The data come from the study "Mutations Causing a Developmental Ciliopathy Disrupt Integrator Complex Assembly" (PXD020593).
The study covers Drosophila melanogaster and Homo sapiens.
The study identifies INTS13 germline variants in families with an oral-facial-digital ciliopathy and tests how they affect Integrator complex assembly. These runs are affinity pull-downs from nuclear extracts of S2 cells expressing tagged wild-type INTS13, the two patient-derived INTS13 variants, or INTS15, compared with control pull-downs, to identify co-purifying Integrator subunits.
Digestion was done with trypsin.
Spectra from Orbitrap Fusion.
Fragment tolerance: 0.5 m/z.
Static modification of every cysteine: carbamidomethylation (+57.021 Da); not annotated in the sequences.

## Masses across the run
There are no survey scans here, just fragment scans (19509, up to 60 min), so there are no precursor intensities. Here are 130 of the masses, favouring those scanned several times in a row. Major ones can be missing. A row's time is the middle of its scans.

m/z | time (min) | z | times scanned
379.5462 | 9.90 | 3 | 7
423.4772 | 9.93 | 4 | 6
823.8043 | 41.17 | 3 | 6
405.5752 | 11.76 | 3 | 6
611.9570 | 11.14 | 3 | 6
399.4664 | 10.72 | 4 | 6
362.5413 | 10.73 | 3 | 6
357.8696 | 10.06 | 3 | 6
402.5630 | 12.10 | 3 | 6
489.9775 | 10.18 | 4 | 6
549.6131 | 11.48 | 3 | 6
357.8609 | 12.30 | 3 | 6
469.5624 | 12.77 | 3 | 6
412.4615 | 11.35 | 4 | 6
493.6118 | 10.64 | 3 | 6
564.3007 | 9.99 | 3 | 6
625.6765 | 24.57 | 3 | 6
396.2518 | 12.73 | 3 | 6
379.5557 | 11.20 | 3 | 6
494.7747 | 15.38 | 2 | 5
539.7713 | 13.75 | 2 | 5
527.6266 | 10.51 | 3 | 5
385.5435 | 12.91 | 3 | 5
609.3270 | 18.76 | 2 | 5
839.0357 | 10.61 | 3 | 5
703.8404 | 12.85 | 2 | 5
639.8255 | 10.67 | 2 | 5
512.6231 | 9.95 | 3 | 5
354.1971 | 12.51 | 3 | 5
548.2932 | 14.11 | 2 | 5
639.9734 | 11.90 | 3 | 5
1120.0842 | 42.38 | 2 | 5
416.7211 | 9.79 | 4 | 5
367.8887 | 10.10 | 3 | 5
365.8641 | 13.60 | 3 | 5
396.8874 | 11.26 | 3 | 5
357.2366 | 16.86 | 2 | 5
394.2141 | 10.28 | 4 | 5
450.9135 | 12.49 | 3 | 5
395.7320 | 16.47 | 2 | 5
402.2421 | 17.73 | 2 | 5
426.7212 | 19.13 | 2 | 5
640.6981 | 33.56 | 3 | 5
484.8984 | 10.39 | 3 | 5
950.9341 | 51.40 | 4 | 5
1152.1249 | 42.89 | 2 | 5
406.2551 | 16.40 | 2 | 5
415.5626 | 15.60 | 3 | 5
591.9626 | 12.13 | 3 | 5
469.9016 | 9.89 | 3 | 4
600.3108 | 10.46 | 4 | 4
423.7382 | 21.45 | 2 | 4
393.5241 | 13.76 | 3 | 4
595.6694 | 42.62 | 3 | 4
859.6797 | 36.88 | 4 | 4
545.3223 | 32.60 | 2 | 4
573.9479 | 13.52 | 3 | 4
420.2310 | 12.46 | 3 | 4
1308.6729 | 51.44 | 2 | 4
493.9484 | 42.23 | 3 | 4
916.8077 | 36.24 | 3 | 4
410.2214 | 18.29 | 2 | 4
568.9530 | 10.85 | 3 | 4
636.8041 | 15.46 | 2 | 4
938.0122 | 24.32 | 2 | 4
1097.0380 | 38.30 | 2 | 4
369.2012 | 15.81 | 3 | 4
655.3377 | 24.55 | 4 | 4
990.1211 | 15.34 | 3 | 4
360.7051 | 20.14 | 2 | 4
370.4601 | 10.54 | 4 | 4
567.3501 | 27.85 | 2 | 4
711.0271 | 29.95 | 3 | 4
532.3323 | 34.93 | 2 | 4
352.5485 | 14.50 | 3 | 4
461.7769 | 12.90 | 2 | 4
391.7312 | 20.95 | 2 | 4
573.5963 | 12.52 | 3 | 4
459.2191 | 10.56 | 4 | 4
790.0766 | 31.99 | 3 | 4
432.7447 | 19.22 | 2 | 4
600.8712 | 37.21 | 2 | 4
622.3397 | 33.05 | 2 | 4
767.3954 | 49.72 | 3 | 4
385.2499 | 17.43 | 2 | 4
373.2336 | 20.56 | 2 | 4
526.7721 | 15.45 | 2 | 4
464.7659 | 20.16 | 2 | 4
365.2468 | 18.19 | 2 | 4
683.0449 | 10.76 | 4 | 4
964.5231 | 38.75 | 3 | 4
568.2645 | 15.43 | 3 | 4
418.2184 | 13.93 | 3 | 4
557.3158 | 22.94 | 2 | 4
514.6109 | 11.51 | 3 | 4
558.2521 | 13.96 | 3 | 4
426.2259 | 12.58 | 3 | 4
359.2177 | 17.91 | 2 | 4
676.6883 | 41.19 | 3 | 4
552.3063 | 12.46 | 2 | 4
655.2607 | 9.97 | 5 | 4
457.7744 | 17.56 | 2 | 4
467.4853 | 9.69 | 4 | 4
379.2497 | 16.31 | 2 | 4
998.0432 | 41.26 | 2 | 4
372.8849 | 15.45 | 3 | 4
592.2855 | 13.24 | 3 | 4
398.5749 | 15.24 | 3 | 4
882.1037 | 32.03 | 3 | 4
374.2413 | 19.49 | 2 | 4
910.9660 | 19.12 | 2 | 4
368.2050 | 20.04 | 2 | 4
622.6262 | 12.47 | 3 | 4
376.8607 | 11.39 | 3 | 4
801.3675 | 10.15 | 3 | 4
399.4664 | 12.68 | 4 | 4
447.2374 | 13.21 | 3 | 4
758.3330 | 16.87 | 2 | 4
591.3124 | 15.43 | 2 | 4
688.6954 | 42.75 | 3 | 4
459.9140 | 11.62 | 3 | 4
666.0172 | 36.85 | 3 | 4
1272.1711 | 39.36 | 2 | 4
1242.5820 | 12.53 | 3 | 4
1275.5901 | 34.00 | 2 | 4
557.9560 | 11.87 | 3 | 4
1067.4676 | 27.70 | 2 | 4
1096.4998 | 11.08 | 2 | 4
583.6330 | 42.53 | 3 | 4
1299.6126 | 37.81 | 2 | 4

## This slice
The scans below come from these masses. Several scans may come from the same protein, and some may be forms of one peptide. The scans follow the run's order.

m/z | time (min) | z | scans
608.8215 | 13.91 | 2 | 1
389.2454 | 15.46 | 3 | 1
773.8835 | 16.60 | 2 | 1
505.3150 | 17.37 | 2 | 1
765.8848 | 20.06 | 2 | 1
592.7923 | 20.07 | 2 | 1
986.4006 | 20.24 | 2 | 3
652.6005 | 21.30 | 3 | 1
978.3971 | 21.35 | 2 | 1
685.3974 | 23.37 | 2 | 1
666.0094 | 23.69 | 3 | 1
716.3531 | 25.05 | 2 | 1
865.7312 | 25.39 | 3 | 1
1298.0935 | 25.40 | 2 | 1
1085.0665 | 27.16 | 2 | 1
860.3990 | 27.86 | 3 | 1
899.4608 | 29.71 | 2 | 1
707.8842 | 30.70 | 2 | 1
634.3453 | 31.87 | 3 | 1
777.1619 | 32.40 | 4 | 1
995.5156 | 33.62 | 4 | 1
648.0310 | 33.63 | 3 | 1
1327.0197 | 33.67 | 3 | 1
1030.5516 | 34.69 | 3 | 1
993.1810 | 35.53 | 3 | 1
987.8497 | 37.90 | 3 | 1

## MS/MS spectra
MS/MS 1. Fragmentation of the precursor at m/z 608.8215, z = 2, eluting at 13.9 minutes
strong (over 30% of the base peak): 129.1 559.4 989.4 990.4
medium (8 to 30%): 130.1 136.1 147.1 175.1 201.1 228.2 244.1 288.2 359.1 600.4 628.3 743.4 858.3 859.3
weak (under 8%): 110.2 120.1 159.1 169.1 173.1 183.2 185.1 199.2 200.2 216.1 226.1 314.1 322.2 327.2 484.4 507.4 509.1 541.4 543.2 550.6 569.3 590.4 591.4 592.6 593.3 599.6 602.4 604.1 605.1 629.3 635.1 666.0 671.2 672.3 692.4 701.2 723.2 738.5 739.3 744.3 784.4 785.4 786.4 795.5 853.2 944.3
Proposed sequence: VKMDDSGPVIR
Est. probability: 99%
Could also be: none
Assignments: 175.1 y1; 228.2 b2; 288.2 y2; 359.1 b3; 484.4 y4; 541.4 y5; 559.4 y10^2+; 628.3 y6; 629.3 y6 13C; 743.4 y7; 744.3 y7 13C; 858.3 y8; 859.3 y8 13C; 989.4 y9; 990.4 y9 13C

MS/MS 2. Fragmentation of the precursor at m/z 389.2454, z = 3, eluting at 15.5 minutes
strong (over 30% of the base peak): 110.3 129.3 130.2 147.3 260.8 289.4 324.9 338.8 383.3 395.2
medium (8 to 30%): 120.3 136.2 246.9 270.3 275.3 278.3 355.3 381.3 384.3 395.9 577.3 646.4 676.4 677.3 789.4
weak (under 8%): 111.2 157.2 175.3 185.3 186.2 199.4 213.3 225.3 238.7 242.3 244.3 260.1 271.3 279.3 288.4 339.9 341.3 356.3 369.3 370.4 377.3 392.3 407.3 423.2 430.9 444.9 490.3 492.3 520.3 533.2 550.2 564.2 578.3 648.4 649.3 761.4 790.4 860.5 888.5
Proposed sequence: RLIHGVLVMK
Est. probability: 99%
Could also be: none
Assignments: 110.3 imm H; 129.3 a1; 147.3 y1; 260.1 y2-H2O; 260.8 b4^2+; 270.3 b2; 278.3 y2; 289.4 b5^2+; 338.8 b6^2+; 355.3 a3; 377.3 y3; 392.3 y7^2+; 395.2 b7^2+; 444.9 b8^2+; 490.3 y4; 520.3 b4; 577.3 b5; 578.3 b5 13C; 646.4 y6; 676.4 b6; 677.3 b6 13C; 789.4 b7; 790.4 b7 13C; 888.5 b8

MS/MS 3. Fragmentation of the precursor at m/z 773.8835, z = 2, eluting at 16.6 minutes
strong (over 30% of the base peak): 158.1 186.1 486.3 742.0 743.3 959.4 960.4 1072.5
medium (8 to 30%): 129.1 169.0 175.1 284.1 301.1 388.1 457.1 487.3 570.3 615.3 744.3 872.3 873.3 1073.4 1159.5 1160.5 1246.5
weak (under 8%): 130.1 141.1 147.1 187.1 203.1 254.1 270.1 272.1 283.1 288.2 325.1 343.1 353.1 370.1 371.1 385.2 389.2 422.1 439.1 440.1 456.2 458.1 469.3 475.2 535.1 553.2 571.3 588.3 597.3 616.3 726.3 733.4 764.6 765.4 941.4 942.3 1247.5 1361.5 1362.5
Proposed sequence: KGESNFFTTQM(+15.99)IK
Est. probability: 85%
Could also be: something else, probability 15%
Assignments: 129.1 y1-H2O; 147.1 y1; 158.1 a2; 169.0 b2-NH3; 186.1 b2; 385.2 b4-NH3; 535.1 y4; 1361.5 y11; 1362.5 y11 13C

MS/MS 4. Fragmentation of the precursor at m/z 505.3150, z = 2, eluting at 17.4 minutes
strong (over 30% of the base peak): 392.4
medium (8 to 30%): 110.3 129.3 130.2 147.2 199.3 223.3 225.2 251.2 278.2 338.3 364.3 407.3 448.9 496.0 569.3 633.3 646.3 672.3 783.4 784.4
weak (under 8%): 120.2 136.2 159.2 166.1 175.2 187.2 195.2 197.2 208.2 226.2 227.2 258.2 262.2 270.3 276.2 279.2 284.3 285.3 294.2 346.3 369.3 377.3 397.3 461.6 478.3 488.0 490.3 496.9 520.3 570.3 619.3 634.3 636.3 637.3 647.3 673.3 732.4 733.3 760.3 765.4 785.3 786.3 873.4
Relative to scan 2, the neutral mass is about 156.10 Da lighter. Shared peaks include scan 2's y1, y2, y3, y4, y6 and y7^2+. Moved by the same mass: that scan's b4 to 364.3 (b3 here), b6 to 520.3 (b5 here), b7 to 633.3 (b6 here), b8 to 732.4 (b7 here).
Proposed sequence: LIHGVLVMK
Est. probability: 99%
Could also be: none
Assignments: 147.2 y1; 227.2 b2; 278.2 y2; 346.3 b3-H2O; 364.3 b3; 377.3 y3; 392.4 y7^2+; 448.9 y8^2+; 490.3 y4; 520.3 b5; 633.3 b6; 634.3 b6 13C; 646.3 y6; 647.3 y6 13C; 732.4 b7; 733.3 b7 13C; 765.4 y7-H2O; 783.4 y7; 784.4 y7 13C

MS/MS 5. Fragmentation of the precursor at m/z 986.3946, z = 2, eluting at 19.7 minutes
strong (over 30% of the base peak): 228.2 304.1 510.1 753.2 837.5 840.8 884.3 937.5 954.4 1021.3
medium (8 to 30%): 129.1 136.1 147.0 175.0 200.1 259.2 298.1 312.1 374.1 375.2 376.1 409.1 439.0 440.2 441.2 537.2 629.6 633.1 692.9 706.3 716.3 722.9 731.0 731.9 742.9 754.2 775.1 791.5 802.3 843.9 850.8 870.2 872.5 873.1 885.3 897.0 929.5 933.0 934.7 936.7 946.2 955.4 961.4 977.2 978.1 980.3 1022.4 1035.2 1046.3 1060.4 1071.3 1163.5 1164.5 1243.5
Proposed sequence: NIM(+15.99)LDCGMHMGYNDER
Est. probability: 95%
Could also be: none
Assignments: 136.1 imm Y; 175.0 y1; 200.1 a2; 228.2 b2; 304.1 y2; 375.2 b3; 742.9 y12^2+; 753.2 y6; 754.2 y6 13C; 802.3 b7-H2O; 884.3 y7; 885.3 y7 13C; 929.5 y15^2+; 1021.3 y8; 1022.4 y8 13C; 1071.3 b9-NH3

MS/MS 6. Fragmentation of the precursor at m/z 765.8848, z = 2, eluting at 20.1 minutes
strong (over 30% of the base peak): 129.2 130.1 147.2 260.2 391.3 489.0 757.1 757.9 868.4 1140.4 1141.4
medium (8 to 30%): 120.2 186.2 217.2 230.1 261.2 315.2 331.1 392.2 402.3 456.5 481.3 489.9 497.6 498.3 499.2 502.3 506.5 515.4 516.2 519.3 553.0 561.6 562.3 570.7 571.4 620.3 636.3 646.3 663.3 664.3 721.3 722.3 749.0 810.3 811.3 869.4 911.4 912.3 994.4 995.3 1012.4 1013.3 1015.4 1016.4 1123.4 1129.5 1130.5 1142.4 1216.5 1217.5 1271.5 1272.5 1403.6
Against scan 3, the neutral mass is about 16.00 Da lighter. Shared peaks include scan 3's b2 and y1. Moved by the same mass: that scan's y4 to 519.3.
Proposed sequence: KGESNFFTTQMIK
Est. probability: 99%
Could also be: none
Assignments: 120.2 imm F; 129.2 y1-H2O; 147.2 y1; 186.2 b2; 260.2 y2; 315.2 b3; 391.3 y3; 392.2 y3 13C; 402.3 b4; 498.3 b5-H2O; 502.3 y4-NH3; 516.2 b5; 519.3 y4; 620.3 y5; 646.3 b6-NH3; 663.3 b6; 664.3 b6 13C; 721.3 y6; 722.3 y6 13C; 757.1 precursor-H2O^2+; 810.3 b7; 811.3 b7 13C; 868.4 y7; 869.4 y7 13C; 911.4 b8; 912.3 b8 13C; 994.4 b9-H2O; 1012.4 b9; 1013.3 b9 13C; 1015.4 y8; 1016.4 y8 13C; 1123.4 b10-NH3; 1129.5 y9; 1140.4 b10; 1141.4 b10 13C; 1216.5 y10; 1271.5 b11

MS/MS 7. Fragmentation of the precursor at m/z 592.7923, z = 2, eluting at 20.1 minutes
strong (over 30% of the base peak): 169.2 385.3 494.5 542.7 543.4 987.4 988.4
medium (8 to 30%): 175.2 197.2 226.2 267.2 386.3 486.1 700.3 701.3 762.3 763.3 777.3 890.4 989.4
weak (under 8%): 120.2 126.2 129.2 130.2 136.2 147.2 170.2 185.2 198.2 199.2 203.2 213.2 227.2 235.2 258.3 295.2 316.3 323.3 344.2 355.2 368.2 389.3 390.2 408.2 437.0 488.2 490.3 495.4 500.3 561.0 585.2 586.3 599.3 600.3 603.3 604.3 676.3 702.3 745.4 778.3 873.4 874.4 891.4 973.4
Proposed sequence: M(+15.99)FITWTNQK
Est. probability: 90%
Could also be: none
Assignments: 129.2 y1-H2O; 147.2 y1; 258.3 y2-NH3; 267.2 a2; 295.2 b2; 389.3 y3; 408.2 b3; 490.3 y4; 777.3 y6; 873.4 y7-NH3; 890.4 y7; 891.4 y7 13C

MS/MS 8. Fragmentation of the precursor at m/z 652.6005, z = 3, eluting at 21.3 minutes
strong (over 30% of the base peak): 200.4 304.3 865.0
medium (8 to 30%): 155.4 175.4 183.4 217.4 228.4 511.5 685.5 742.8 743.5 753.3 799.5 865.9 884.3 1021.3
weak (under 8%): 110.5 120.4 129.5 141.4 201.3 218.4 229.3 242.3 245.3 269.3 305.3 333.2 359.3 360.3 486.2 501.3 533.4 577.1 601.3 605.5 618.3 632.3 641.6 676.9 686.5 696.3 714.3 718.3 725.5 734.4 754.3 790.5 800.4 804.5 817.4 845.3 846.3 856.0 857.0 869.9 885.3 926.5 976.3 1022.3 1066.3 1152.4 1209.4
Compared with scan 5, this peptide measures about 15.99 Da lighter. The peaks in common include scan 5's b2, y1, y2, y6, y7, y8 and y12^2+. Moved by the same mass: scan 5's b3 to 359.3.
Proposed sequence: NIMLDCGMHMGYNDER
Est. probability: 99%
Could also be: none
Assignments: 175.4 y1; 200.4 a2; 228.4 b2; 304.3 y2; 359.3 b3; 511.5 y8^2+; 533.4 y4; 605.5 y10^2+; 685.5 y11^2+; 696.3 y5; 742.8 y12^2+; 753.3 y6; 754.3 y6 13C; 799.5 y13^2+; 804.5 b7; 865.0 y14^2+; 884.3 y7; 885.3 y7 13C; 1021.3 y8; 1022.3 y8 13C

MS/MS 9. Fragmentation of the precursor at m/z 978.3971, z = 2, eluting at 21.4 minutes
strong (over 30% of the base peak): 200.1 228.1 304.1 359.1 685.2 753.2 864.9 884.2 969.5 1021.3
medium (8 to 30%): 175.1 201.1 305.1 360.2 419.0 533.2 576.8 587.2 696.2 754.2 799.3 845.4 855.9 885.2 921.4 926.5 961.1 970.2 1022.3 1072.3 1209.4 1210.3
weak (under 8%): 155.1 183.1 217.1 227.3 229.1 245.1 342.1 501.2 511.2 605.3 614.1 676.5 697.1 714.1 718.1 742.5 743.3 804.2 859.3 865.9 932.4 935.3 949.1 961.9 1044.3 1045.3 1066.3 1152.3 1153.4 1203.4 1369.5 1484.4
The same neutral mass as scan 8, at another charge and at about the same time. The peaks in common include that scan's y6, y7, y8, y8^2+, y10^2+, y11^2+, y13^2+ and y14^2+.
Proposed sequence: NIMLDCGMHMGYNDER
Est. probability: 99%
Could also be: none
Assignments: 175.1 y1; 200.1 a2; 228.1 b2; 304.1 y2; 342.1 b3-NH3; 359.1 b3; 360.2 b3 13C; 419.0 y3; 511.2 y8^2+; 533.2 y4; 576.8 y9^2+; 587.2 b5; 605.3 y10^2+; 685.2 y11^2+; 696.2 y5; 697.1 y5 13C; 753.2 y6; 754.2 y6 13C; 799.3 y13^2+; 804.2 b7; 855.9 y14-H2O^2+; 864.9 y14^2+; 884.2 y7; 885.2 y7 13C; 921.4 y15^2+; 935.3 b8; 969.5 precursor-H2O^2+; 970.2 precursor-NH3^2+; 1021.3 y8; 1022.3 y8 13C; 1072.3 b9; 1152.3 y9; 1153.4 y9 13C; 1203.4 b10; 1209.4 y10; 1210.3 y10 13C; 1369.5 y11; 1484.4 y12

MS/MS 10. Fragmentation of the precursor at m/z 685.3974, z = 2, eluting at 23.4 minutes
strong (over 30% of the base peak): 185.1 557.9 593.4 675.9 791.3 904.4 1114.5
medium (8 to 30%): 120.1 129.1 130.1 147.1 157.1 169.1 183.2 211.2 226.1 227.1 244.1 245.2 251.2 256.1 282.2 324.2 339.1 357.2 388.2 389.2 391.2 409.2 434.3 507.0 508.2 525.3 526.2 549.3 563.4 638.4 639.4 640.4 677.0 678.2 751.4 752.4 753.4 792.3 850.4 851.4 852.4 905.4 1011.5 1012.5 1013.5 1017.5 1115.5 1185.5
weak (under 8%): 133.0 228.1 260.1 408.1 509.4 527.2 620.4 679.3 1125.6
Proposed sequence: AIAPILLEDMRK
Est. probability: 99%
Could also be: none
Assignments: 129.1 y1-H2O; 147.1 y1; 157.1 a2; 185.1 b2; 256.1 b3; 434.3 y3; 549.3 y4; 557.9 y9^2+; 593.4 y10^2+; 675.9 precursor-H2O^2+; 678.2 y5; 679.3 y5 13C; 791.3 y6; 792.3 y6 13C; 904.4 y7; 905.4 y7 13C; 1017.5 y8; 1114.5 y9; 1115.5 y9 13C; 1185.5 y10

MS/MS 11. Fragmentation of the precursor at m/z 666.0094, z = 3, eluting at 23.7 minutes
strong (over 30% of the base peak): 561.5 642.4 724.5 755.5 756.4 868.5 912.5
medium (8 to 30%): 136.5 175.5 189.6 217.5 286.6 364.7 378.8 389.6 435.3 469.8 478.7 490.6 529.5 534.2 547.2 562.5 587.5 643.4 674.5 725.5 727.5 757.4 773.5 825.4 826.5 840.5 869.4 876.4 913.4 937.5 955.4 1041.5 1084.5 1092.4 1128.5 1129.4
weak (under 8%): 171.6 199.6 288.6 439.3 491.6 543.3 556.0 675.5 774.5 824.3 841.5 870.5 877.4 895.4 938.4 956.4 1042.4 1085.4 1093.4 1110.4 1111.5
Proposed sequence: CRPDLLISESTYATTIR
Est. probability: 99%
Could also be: none
Assignments: 478.7 b8^2+; 490.6 y4; 491.6 y4 13C; 529.5 b4; 556.0 y10-H2O^2+; 561.5 y5; 562.5 y5 13C; 642.4 b5; 643.4 b5 13C; 724.5 y6; 725.5 y6 13C; 727.5 a6; 755.5 b6; 756.4 b6 13C; 825.4 y7; 826.5 y7 13C; 868.5 b7; 869.4 b7 13C; 912.5 y8; 913.4 y8 13C; 955.4 b8; 956.4 b8 13C; 1041.5 y9; 1042.4 y9 13C; 1084.5 b9; 1085.4 b9 13C; 1128.5 y10; 1129.4 y10 13C

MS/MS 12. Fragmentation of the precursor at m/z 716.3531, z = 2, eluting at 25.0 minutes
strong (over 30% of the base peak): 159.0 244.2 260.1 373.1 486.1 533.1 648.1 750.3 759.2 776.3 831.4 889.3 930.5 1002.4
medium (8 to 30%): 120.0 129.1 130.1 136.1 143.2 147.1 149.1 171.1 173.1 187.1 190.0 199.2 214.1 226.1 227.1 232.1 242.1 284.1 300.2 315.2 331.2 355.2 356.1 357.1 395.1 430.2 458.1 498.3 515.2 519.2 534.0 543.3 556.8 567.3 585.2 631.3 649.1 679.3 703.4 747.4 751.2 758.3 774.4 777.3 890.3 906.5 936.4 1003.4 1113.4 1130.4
Proposed sequence: GIMQLIQN(+0.98)CEPK
Est. probability: 99%
Could also be: none
Assignments: 147.1 y1; 171.1 b2; 226.1 y2-H2O; 244.2 y2; 284.1 b3-H2O; 355.2 y3-H2O; 373.1 y3; 430.2 b4; 515.2 a5; 533.1 y4; 534.0 y4 13C; 543.3 b5; 631.3 y10^2+; 648.1 y5; 649.1 y5 13C; 759.2 y6-NH3; 776.3 y6; 777.3 y6 13C; 889.3 y7; 890.3 y7 13C; 1002.4 y8; 1003.4 y8 13C; 1113.4 y9-NH3; 1130.4 y9

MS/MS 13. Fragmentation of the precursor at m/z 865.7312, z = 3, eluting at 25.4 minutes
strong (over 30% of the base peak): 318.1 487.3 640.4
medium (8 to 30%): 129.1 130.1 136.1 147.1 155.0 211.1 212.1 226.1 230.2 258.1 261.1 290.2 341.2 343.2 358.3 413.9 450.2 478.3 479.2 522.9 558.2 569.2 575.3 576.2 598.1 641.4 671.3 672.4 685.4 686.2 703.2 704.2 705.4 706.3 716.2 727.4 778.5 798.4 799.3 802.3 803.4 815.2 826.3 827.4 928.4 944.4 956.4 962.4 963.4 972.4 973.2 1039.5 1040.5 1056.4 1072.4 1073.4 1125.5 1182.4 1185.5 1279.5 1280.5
Proposed sequence: WAPNENNM(+15.99)VIMPGYCVQGTVGNK
Est. probability: 98%
Could also be: none
Assignments: 129.1 y1-H2O; 136.1 imm Y; 147.1 y1; 258.1 b2; 261.1 y2; 318.1 y3; 487.3 b8^2+; 558.2 y6-NH3; 575.3 y6; 576.2 y6 13C; 598.1 b5; 640.4 y12^2+; 686.2 y7-NH3; 703.2 y7; 704.2 y7 13C; 706.3 y13^2+; 802.3 y8; 826.3 b7; 944.4 y9-H2O; 962.4 y9; 963.4 y9 13C; 973.2 b8; 1039.5 b18^2+; 1072.4 b9; 1073.4 b9 13C; 1125.5 y10; 1182.4 y11; 1185.5 b10; 1279.5 y12; 1280.5 y12 13C

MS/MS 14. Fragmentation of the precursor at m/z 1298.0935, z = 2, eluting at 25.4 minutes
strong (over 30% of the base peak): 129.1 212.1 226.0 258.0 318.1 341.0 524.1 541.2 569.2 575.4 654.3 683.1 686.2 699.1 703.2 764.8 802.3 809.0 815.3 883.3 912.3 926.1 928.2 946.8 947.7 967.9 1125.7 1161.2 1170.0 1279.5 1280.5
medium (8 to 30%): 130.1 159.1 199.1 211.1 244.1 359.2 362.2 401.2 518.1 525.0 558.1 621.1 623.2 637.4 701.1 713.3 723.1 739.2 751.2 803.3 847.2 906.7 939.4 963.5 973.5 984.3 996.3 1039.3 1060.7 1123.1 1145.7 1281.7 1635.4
The same neutral mass as scan 13, in a different charge state and at about the same time. Shared peaks include that scan's b2, b8, y3, y6, y7, y8, y10 and y12.
Proposed sequence: WAPNENNM(+15.99)VIMPGYCVQGTVGNK
Est. probability: 50%
Could also be: WAPNENNMVIM(+15.99)PGYCVQGTVGNK, probability 35%
The peaks do not settle the modification site.
Assignments for the first candidate: 129.1 y1-H2O; 244.1 y2-NH3; 258.0 b2; 318.1 y3; 518.1 y5; 558.1 y6-NH3; 575.4 y6; 703.2 y7; 802.3 y8; 803.3 y8 13C; 973.5 b8; 1125.7 y10; 1170.0 y21^2+; 1279.5 y12

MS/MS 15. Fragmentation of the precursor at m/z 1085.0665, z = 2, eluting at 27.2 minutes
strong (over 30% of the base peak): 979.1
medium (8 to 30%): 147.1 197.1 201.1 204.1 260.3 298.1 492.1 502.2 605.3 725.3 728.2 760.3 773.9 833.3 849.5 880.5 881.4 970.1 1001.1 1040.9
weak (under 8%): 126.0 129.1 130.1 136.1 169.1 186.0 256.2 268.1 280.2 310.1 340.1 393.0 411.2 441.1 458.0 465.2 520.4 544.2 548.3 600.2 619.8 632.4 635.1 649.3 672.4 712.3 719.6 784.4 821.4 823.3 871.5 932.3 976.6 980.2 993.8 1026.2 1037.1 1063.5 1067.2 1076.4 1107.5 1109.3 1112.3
Proposed sequence: VIPVTLHQSMMVDTDLEIK
Est. probability: 99%
Could also be: none
Assignments: 129.1 y1-H2O; 130.1 y1-NH3; 147.1 y1; 260.3 y2; 310.1 b3; 492.1 b5-H2O; 502.2 y4; 600.2 y5-NH3; 605.3 b6-H2O; 760.3 b7; 773.9 y13^2+; 833.3 y7; 871.5 b8-NH3; 881.4 y15^2+; 932.3 y8; 970.1 y17-H2O^2+; 979.1 y17^2+; 1063.5 y9

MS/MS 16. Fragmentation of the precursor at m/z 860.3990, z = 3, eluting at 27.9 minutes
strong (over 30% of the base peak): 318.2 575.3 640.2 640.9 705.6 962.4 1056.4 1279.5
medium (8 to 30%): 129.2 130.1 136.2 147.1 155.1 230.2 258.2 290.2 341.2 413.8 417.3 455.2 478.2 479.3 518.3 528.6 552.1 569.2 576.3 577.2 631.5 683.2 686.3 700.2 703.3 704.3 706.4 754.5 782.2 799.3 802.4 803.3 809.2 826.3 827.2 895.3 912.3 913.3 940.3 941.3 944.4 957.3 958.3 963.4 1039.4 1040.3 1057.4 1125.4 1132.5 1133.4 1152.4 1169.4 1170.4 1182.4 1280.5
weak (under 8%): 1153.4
Compared with scan 13, this peptide measures about 16.00 Da lighter. The peaks in common include scan 13's y6, y7, y8, y9, y10, y11, y12 and y12^2+. Shifted by that mass: that scan's b8 to 957.3, b9 to 1056.4, b10 to 1169.4.
Proposed sequence: WAPNENNMVIMPGYCVQGTVGNK
Est. probability: 99%
Could also be: none
Assignments: 147.1 y1; 258.2 b2; 318.2 y3; 417.3 y4; 518.3 y5; 575.3 y6; 576.3 y6 13C; 640.2 y12^2+; 686.3 y7-NH3; 703.3 y7; 704.3 y7 13C; 705.6 y13^2+; 802.4 y8; 803.3 y8 13C; 809.2 b7-NH3 or b14^2+; 826.3 b7; 827.2 b7 13C; 940.3 b8-NH3; 941.3 b8-NH3 13C; 944.4 y9-H2O; 957.3 b8; 958.3 b8 13C; 962.4 y9; 963.4 y9 13C; 1039.4 b9-NH3; 1040.3 b9-NH3 13C; 1056.4 b9; 1057.4 b9 13C; 1125.4 y10; 1169.4 b10; 1170.4 b10 13C; 1182.4 y11; 1279.5 y12; 1280.5 y12 13C

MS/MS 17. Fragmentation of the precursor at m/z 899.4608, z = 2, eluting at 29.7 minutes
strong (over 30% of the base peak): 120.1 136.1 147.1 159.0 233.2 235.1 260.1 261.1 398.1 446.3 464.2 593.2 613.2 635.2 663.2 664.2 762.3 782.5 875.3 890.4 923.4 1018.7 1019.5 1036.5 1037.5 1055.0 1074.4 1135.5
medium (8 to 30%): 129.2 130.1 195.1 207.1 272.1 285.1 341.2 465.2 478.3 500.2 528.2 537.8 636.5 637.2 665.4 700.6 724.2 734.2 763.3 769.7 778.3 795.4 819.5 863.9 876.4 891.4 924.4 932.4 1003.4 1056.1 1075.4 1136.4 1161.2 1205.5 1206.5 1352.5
Proposed sequence: AYYAGHVLGAAMFWIK
Est. probability: 99%
Could also be: none
Assignments: 120.1 imm F; 130.1 y1-NH3; 136.1 imm Y; 147.1 y1; 159.0 imm W; 207.1 a2; 235.1 b2; 260.1 y2; 398.1 b3; 446.3 y3; 537.8 b11^2+; 593.2 y4; 635.2 a6; 663.2 b6; 664.2 b6 13C; 724.2 y5; 734.2 a7; 762.3 b7; 763.3 b7 13C; 778.3 y6-NH3; 782.5 y14^2+; 795.4 y6; 863.9 y15^2+; 875.3 b8; 876.4 b8 13C; 890.4 precursor-H2O^2+; 923.4 y8; 924.4 y8 13C; 932.4 b9; 1003.4 b10; 1036.5 y9; 1037.5 y9 13C; 1074.4 b11; 1075.4 b11 13C; 1135.5 y10; 1136.4 y10 13C; 1205.5 b12; 1206.5 b12 13C; 1352.5 b13

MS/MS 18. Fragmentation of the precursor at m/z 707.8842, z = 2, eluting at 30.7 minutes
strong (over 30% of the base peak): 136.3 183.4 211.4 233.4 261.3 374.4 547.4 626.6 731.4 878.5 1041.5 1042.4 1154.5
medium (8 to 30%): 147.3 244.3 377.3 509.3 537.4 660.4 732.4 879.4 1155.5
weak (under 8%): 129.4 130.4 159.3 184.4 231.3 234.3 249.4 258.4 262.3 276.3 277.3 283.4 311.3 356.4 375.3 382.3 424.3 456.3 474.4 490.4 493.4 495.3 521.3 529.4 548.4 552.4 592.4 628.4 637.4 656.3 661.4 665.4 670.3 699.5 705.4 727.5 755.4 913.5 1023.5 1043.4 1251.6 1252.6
Proposed sequence: YPIYFALGLTEK
Est. probability: 99%
Could also be: none
Assignments: 147.3 y1; 233.4 a2; 258.4 y2-H2O; 261.3 b2; 276.3 y2; 356.4 b3-H2O; 374.4 b3; 375.3 b3 13C; 377.3 y3; 490.4 y4; 509.3 a4; 521.3 y9^2+; 529.4 y5-H2O; 537.4 b4; 547.4 y5; 548.4 y5 13C; 626.6 y11^2+; 656.3 a5; 660.4 y6; 661.4 y6 13C; 727.5 a6; 731.4 y7; 732.4 y7 13C; 755.4 b6; 878.5 y8; 879.4 y8 13C; 1023.5 y9-H2O; 1041.5 y9; 1042.4 y9 13C; 1154.5 y10; 1155.5 y10 13C

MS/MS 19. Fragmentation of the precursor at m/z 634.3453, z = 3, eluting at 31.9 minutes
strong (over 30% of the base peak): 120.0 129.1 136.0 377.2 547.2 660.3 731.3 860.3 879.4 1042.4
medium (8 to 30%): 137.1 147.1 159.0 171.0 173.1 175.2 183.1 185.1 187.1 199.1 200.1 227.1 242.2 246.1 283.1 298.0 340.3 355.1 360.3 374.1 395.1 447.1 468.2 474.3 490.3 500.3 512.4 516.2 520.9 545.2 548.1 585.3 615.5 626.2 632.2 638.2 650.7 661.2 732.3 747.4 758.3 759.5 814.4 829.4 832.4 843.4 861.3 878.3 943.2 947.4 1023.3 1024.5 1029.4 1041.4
Against scan 18, this peptide measures about 486.26 Da heavier. Recurring here: scan 18's y3, y4, y5, y6, y7, y8, y9 and y11^2+. Shifted by that mass: scan 18's b2 to 747.4 (b6 here), b3 to 860.3 (b7 here), b4 to 1023.3 (b8 here).
Proposed sequence: MNLKYPIYFALGLTEK
Est. probability: 99%
Could also be: none
Assignments: 120.0 imm F; 129.1 y1-H2O; 136.0 imm Y; 147.1 y1; 246.1 b2; 374.1 b6^2+; 377.2 y3; 490.3 y4; 512.4 b8^2+ or y9-H2O^2+; 547.2 y5; 548.1 y5 13C; 626.2 y11^2+; 632.2 b5-H2O; 660.3 y6; 661.2 y6 13C; 731.3 y7; 732.3 y7 13C; 747.4 b6; 860.3 b7; 861.3 b7 13C; 878.3 y8; 1023.3 b8; 1041.4 y9

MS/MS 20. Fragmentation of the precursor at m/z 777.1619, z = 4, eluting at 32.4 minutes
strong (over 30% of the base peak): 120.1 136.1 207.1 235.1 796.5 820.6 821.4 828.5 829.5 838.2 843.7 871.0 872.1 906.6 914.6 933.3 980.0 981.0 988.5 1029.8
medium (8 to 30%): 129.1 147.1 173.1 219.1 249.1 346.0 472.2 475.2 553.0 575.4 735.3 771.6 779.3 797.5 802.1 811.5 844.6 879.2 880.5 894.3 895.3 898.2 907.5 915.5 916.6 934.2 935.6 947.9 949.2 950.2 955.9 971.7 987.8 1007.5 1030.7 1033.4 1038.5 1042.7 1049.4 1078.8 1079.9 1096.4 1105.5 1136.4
Proposed sequence: AYIDNPGAM(+15.99)VVFATPGMLHAGLSLQIFKK
Est. probability: 95%
Could also be: none
Assignments: 120.1 imm F; 129.1 y1-H2O; 136.1 imm Y; 147.1 y1; 207.1 a2; 235.1 b2; 553.0 y10^2+; 820.6 y15^2+; 871.0 y16^2+; 906.6 y17^2+; 933.3 b18^2+; 949.2 b9; 950.2 b9 13C; 980.0 y18^2+; 1029.8 y19^2+; 1033.4 y9

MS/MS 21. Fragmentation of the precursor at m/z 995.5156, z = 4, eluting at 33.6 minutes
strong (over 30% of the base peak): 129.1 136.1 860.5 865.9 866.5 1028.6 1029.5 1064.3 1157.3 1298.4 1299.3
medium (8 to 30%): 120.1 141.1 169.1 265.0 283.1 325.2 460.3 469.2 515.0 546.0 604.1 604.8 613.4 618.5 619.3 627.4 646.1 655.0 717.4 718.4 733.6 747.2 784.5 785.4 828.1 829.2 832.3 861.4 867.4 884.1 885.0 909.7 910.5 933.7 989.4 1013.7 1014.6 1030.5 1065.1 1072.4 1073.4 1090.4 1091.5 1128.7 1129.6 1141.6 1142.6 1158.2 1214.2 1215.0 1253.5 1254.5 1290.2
Proposed sequence: IKDEFNLETYMPANGETCVISTPVKIPVDASVSLLK
Est. probability: 99%
Could also be: none
Assignments: 120.1 imm F; 129.1 y1-H2O; 136.1 imm Y; 460.3 y4; 469.2 b4-NH3; 515.0 y10^2+; 546.0 b9^2+; 627.4 b10^2+; 717.4 y7; 718.4 y7 13C; 733.6 y14^2+; 747.2 b6; 832.3 y8; 860.5 b7; 861.4 b7 13C; 865.9 y25^3+; 884.1 y17^2+; 909.7 y26^3+; 933.7 y18^2+; 989.4 b8; 1013.7 y19^2+; 1028.6 y10; 1029.5 y10 13C; 1064.3 y20^2+; 1072.4 b9-H2O or y30-H2O^3+; 1090.4 b9; 1091.5 b9 13C; 1128.7 y21^2+; 1141.6 y11; 1142.6 y11 13C; 1157.3 y22^2+; 1214.2 y23^2+; 1253.5 b10; 1254.5 b10 13C; 1298.4 y25^2+

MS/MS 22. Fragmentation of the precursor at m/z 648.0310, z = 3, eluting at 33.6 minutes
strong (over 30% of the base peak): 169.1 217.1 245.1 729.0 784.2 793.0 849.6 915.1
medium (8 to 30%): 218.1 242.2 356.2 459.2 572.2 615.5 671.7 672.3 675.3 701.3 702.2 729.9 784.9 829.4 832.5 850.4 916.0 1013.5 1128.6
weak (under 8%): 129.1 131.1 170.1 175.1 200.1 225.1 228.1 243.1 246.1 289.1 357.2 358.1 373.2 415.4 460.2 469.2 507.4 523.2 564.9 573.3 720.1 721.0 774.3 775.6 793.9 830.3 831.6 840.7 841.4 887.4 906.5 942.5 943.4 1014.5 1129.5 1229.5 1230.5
Proposed sequence: IMLQNLTDALKEIGINR
Est. probability: 99%
Could also be: none
Assignments: 175.1 y1; 217.1 a2; 245.1 b2; 289.1 y2; 358.1 b3; 459.2 y4; 460.2 y4 13C; 469.2 b4-NH3; 507.4 y9^2+; 564.9 y10^2+; 572.2 y5; 573.3 y5 13C; 615.5 y11^2+; 672.3 y12^2+; 701.3 y6; 702.2 y6 13C; 729.0 y13^2+; 793.0 y14^2+; 829.4 y7; 830.3 y7 13C; 849.6 y15^2+; 915.1 y16^2+; 942.5 y8; 1013.5 y9; 1014.5 y9 13C; 1128.6 y10; 1129.5 y10 13C; 1229.5 y11; 1230.5 y11 13C

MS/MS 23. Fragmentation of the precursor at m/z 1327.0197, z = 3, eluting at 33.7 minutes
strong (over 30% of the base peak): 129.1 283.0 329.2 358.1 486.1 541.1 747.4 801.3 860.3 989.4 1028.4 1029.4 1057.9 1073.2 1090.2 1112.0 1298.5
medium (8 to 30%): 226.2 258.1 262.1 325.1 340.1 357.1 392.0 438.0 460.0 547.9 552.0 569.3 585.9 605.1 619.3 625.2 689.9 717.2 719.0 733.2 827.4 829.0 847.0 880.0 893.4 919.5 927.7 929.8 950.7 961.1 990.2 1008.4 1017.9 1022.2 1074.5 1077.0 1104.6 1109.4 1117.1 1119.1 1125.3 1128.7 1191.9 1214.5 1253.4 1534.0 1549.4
Same neutral mass as scan 21, at another charge and at about the same time. Recurring here: that scan's b7, b8, b10, y7, y10, y21^2+, y23^2+ and y25^2+.
Proposed sequence: IKDEFNLETYMPANGETCVISTPVKIPVDASVSLLK
Est. probability: 90%
Could also be: none
Assignments: 329.2 a3; 340.1 b3-NH3; 357.1 b3; 486.1 b4; 717.2 y7; 747.4 b6; 827.4 y16^2+ or y24-H2O^3+; 860.3 b7; 989.4 b8; 990.2 b8 13C; 1028.4 y10; 1029.4 y10 13C; 1057.9 b18^2+; 1112.0 b30^3+; 1128.7 y21^2+; 1214.5 y23^2+; 1253.4 b10; 1298.5 y25^2+

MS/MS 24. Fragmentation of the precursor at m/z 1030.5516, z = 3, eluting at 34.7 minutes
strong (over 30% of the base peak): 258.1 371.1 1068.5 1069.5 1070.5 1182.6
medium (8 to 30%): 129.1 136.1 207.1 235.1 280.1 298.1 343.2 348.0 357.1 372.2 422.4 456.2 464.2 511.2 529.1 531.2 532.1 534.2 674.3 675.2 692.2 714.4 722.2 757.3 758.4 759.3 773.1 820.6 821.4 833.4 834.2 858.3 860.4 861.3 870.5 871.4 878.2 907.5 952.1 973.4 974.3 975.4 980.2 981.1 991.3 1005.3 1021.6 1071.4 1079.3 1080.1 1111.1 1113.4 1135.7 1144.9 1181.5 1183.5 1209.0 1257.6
Compared with scan 20, the neutral mass is about 15.99 Da lighter. Shared peaks include that scan's b2, y15^2+, y16^2+ and y18^2+.
Proposed sequence: AYIDNPGAMVVFATPGMLHAGLSLQIFKK
Est. probability: 90%
Could also be: none
Assignments: 129.1 y1-H2O; 136.1 imm Y; 207.1 a2; 235.1 b2; 258.1 y2-NH3; 348.0 b3; 422.4 y3; 674.3 b6; 820.6 y15^2+; 871.4 y16^2+; 980.2 y18^2+; 1079.3 y20^2+; 1144.9 y21^2+; 1209.0 y23^2+; 1257.6 y24^2+

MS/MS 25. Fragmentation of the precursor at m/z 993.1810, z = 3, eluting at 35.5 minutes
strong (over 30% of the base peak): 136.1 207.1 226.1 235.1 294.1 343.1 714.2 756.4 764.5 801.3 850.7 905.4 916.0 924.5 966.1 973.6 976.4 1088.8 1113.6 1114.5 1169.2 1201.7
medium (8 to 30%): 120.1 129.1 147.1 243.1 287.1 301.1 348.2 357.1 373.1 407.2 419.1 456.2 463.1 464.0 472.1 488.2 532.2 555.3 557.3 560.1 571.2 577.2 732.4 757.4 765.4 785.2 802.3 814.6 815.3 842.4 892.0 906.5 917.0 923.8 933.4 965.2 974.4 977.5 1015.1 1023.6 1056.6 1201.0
Relative to scan 20, this peptide measures about 128.10 Da lighter. The peaks in common include that scan's b2 and y1. Moved by the same mass: that scan's y9 to 905.4 (y8 here).
Proposed sequence: AYIDNPGAMVVFATPGM(+15.99)LHAGLSLQIFK
Est. probability: 85%
Could also be: AYIDNPGAM(+15.99)VVFATPGMLHAGLSLQIFK, probability 15%
The peaks do not settle the modification site.
Assignments for the first candidate: 120.1 imm F; 129.1 y1-H2O; 136.1 imm Y; 147.1 y1; 207.1 a2; 235.1 b2; 294.1 y2; 348.2 b3; 407.2 y3; 463.1 b4; 557.3 y10^2+; 560.1 b5-NH3; 577.2 b5; 764.5 y14^2+; 785.2 b8-NH3; 801.3 y23^3+; 850.7 y16^2+; 905.4 y8; 906.5 y8 13C; 933.4 b9 or b18^2+; 973.6 y18^2+; 976.4 y9; 977.5 y9 13C; 1023.6 y19^2+; 1056.6 b21-H2O^2+; 1088.8 y20^2+; 1113.6 y10; 1201.0 y23^2+

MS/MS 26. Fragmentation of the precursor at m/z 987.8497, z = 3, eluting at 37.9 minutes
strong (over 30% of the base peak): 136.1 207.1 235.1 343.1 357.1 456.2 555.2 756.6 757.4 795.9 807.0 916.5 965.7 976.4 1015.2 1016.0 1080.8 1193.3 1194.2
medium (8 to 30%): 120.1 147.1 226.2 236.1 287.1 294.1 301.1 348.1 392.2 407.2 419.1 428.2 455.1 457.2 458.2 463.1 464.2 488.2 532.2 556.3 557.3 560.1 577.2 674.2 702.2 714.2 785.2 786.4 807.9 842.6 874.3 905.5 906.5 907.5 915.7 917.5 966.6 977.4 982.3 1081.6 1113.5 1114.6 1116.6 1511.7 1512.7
Relative to scan 25, the neutral mass is about 15.99 Da lighter. Recurring here: that scan's b3, b4, b5, y1, y2, y3, y8 and y9. Moved by the same mass, divided by the ion's charge: scan 25's y14^2+ to 756.6, y16^2+ to 842.6, y18^2+ to 965.7, y19^2+ to 1015.2, y20^2+ to 1080.8.
Proposed sequence: AYIDNPGAMVVFATPGMLHAGLSLQIFK
Est. probability: 99%
Could also be: none
Assignments: 120.1 imm F; 136.1 imm Y; 147.1 y1; 207.1 a2; 235.1 b2; 294.1 y2; 348.1 b3; 407.2 y3; 463.1 b4; 560.1 b5-NH3; 577.2 b5; 674.2 b6; 714.2 b7-NH3; 756.6 y14^2+; 785.2 b8-NH3; 795.9 y23^3+; 807.0 y15^2+; 842.6 y16^2+; 905.5 y8; 965.7 y18^2+; 976.4 y9; 977.4 y9 13C; 1015.2 y19^2+; 1080.8 y20^2+; 1113.5 y10 or b11-H2O; 1116.6 y21^2+; 1193.3 y23^2+; 1511.7 y14

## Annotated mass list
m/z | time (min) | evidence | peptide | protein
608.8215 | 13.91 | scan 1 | VKMDDSGPVIR | IntS11
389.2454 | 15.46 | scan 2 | RLIHGVLVMK | IntS11
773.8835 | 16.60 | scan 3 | KGESNFFTTQM(+15.99)IK | IntS11
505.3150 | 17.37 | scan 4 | LIHGVLVMK | IntS11
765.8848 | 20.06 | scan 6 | KGESNFFTTQMIK | IntS11
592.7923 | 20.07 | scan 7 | M(+15.99)FITWTNQK | IntS11
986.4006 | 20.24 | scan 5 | NIM(+15.99)LDCGMHMGYNDER | IntS11
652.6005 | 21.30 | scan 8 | NIMLDCGMHMGYNDER | IntS11
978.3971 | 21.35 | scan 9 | NIMLDCGMHMGYNDER | IntS11
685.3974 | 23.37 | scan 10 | AIAPILLEDMRK | IntS11
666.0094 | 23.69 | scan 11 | CRPDLLISESTYATTIR | IntS11
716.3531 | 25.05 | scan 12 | GIMQLIQN(+0.98)CEPK | IntS11
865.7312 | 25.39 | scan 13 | WAPNENNM(+15.99)VIMPGYCVQGTVGNK | IntS11
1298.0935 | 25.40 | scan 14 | WAPNENNM(+15.99)VIMPGYCVQGTVGNK (site uncertain) | IntS11
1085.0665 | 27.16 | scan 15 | VIPVTLHQSMMVDTDLEIK | IntS11
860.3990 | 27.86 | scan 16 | WAPNENNMVIMPGYCVQGTVGNK | IntS11
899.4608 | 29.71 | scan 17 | AYYAGHVLGAAMFWIK | IntS11
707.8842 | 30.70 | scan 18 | YPIYFALGLTEK | IntS11
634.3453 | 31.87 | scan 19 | MNLKYPIYFALGLTEK | IntS11
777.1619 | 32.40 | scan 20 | AYIDNPGAM(+15.99)VVFATPGMLHAGLSLQIFKK | IntS11
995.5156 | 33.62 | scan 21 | IKDEFNLETYMPANGETCVISTPVKIPVDASVSLLK | IntS11
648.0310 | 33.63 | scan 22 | IMLQNLTDALKEIGINR | IntS11
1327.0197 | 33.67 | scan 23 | IKDEFNLETYMPANGETCVISTPVKIPVDASVSLLK | IntS11
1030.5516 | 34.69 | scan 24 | AYIDNPGAMVVFATPGMLHAGLSLQIFKK | IntS11
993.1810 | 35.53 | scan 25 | AYIDNPGAMVVFATPGM(+15.99)LHAGLSLQIFK (site uncertain) | IntS11
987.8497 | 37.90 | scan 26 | AYIDNPGAMVVFATPGMLHAGLSLQIFK | IntS11

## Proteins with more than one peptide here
- Scans 1, 2, 3, 4, 5, 6, 7, 8, 9, 10, 11, 12, 13, 14, 15, 16, 17, 18, 19, 20, 21, 22, 23, 24, 25 and 26: 18 peptides of Integrator complex subunit 11 (IntS11, Q9VAH9, Drosophila melanogaster). These scans cover residues 28-43, 98-109, 115-127, 133-167, 195-211, 259-274, 281-289, 311-362, 397-408, 427-462, 479-488, 492-508 and 517-527 of its 597 residues.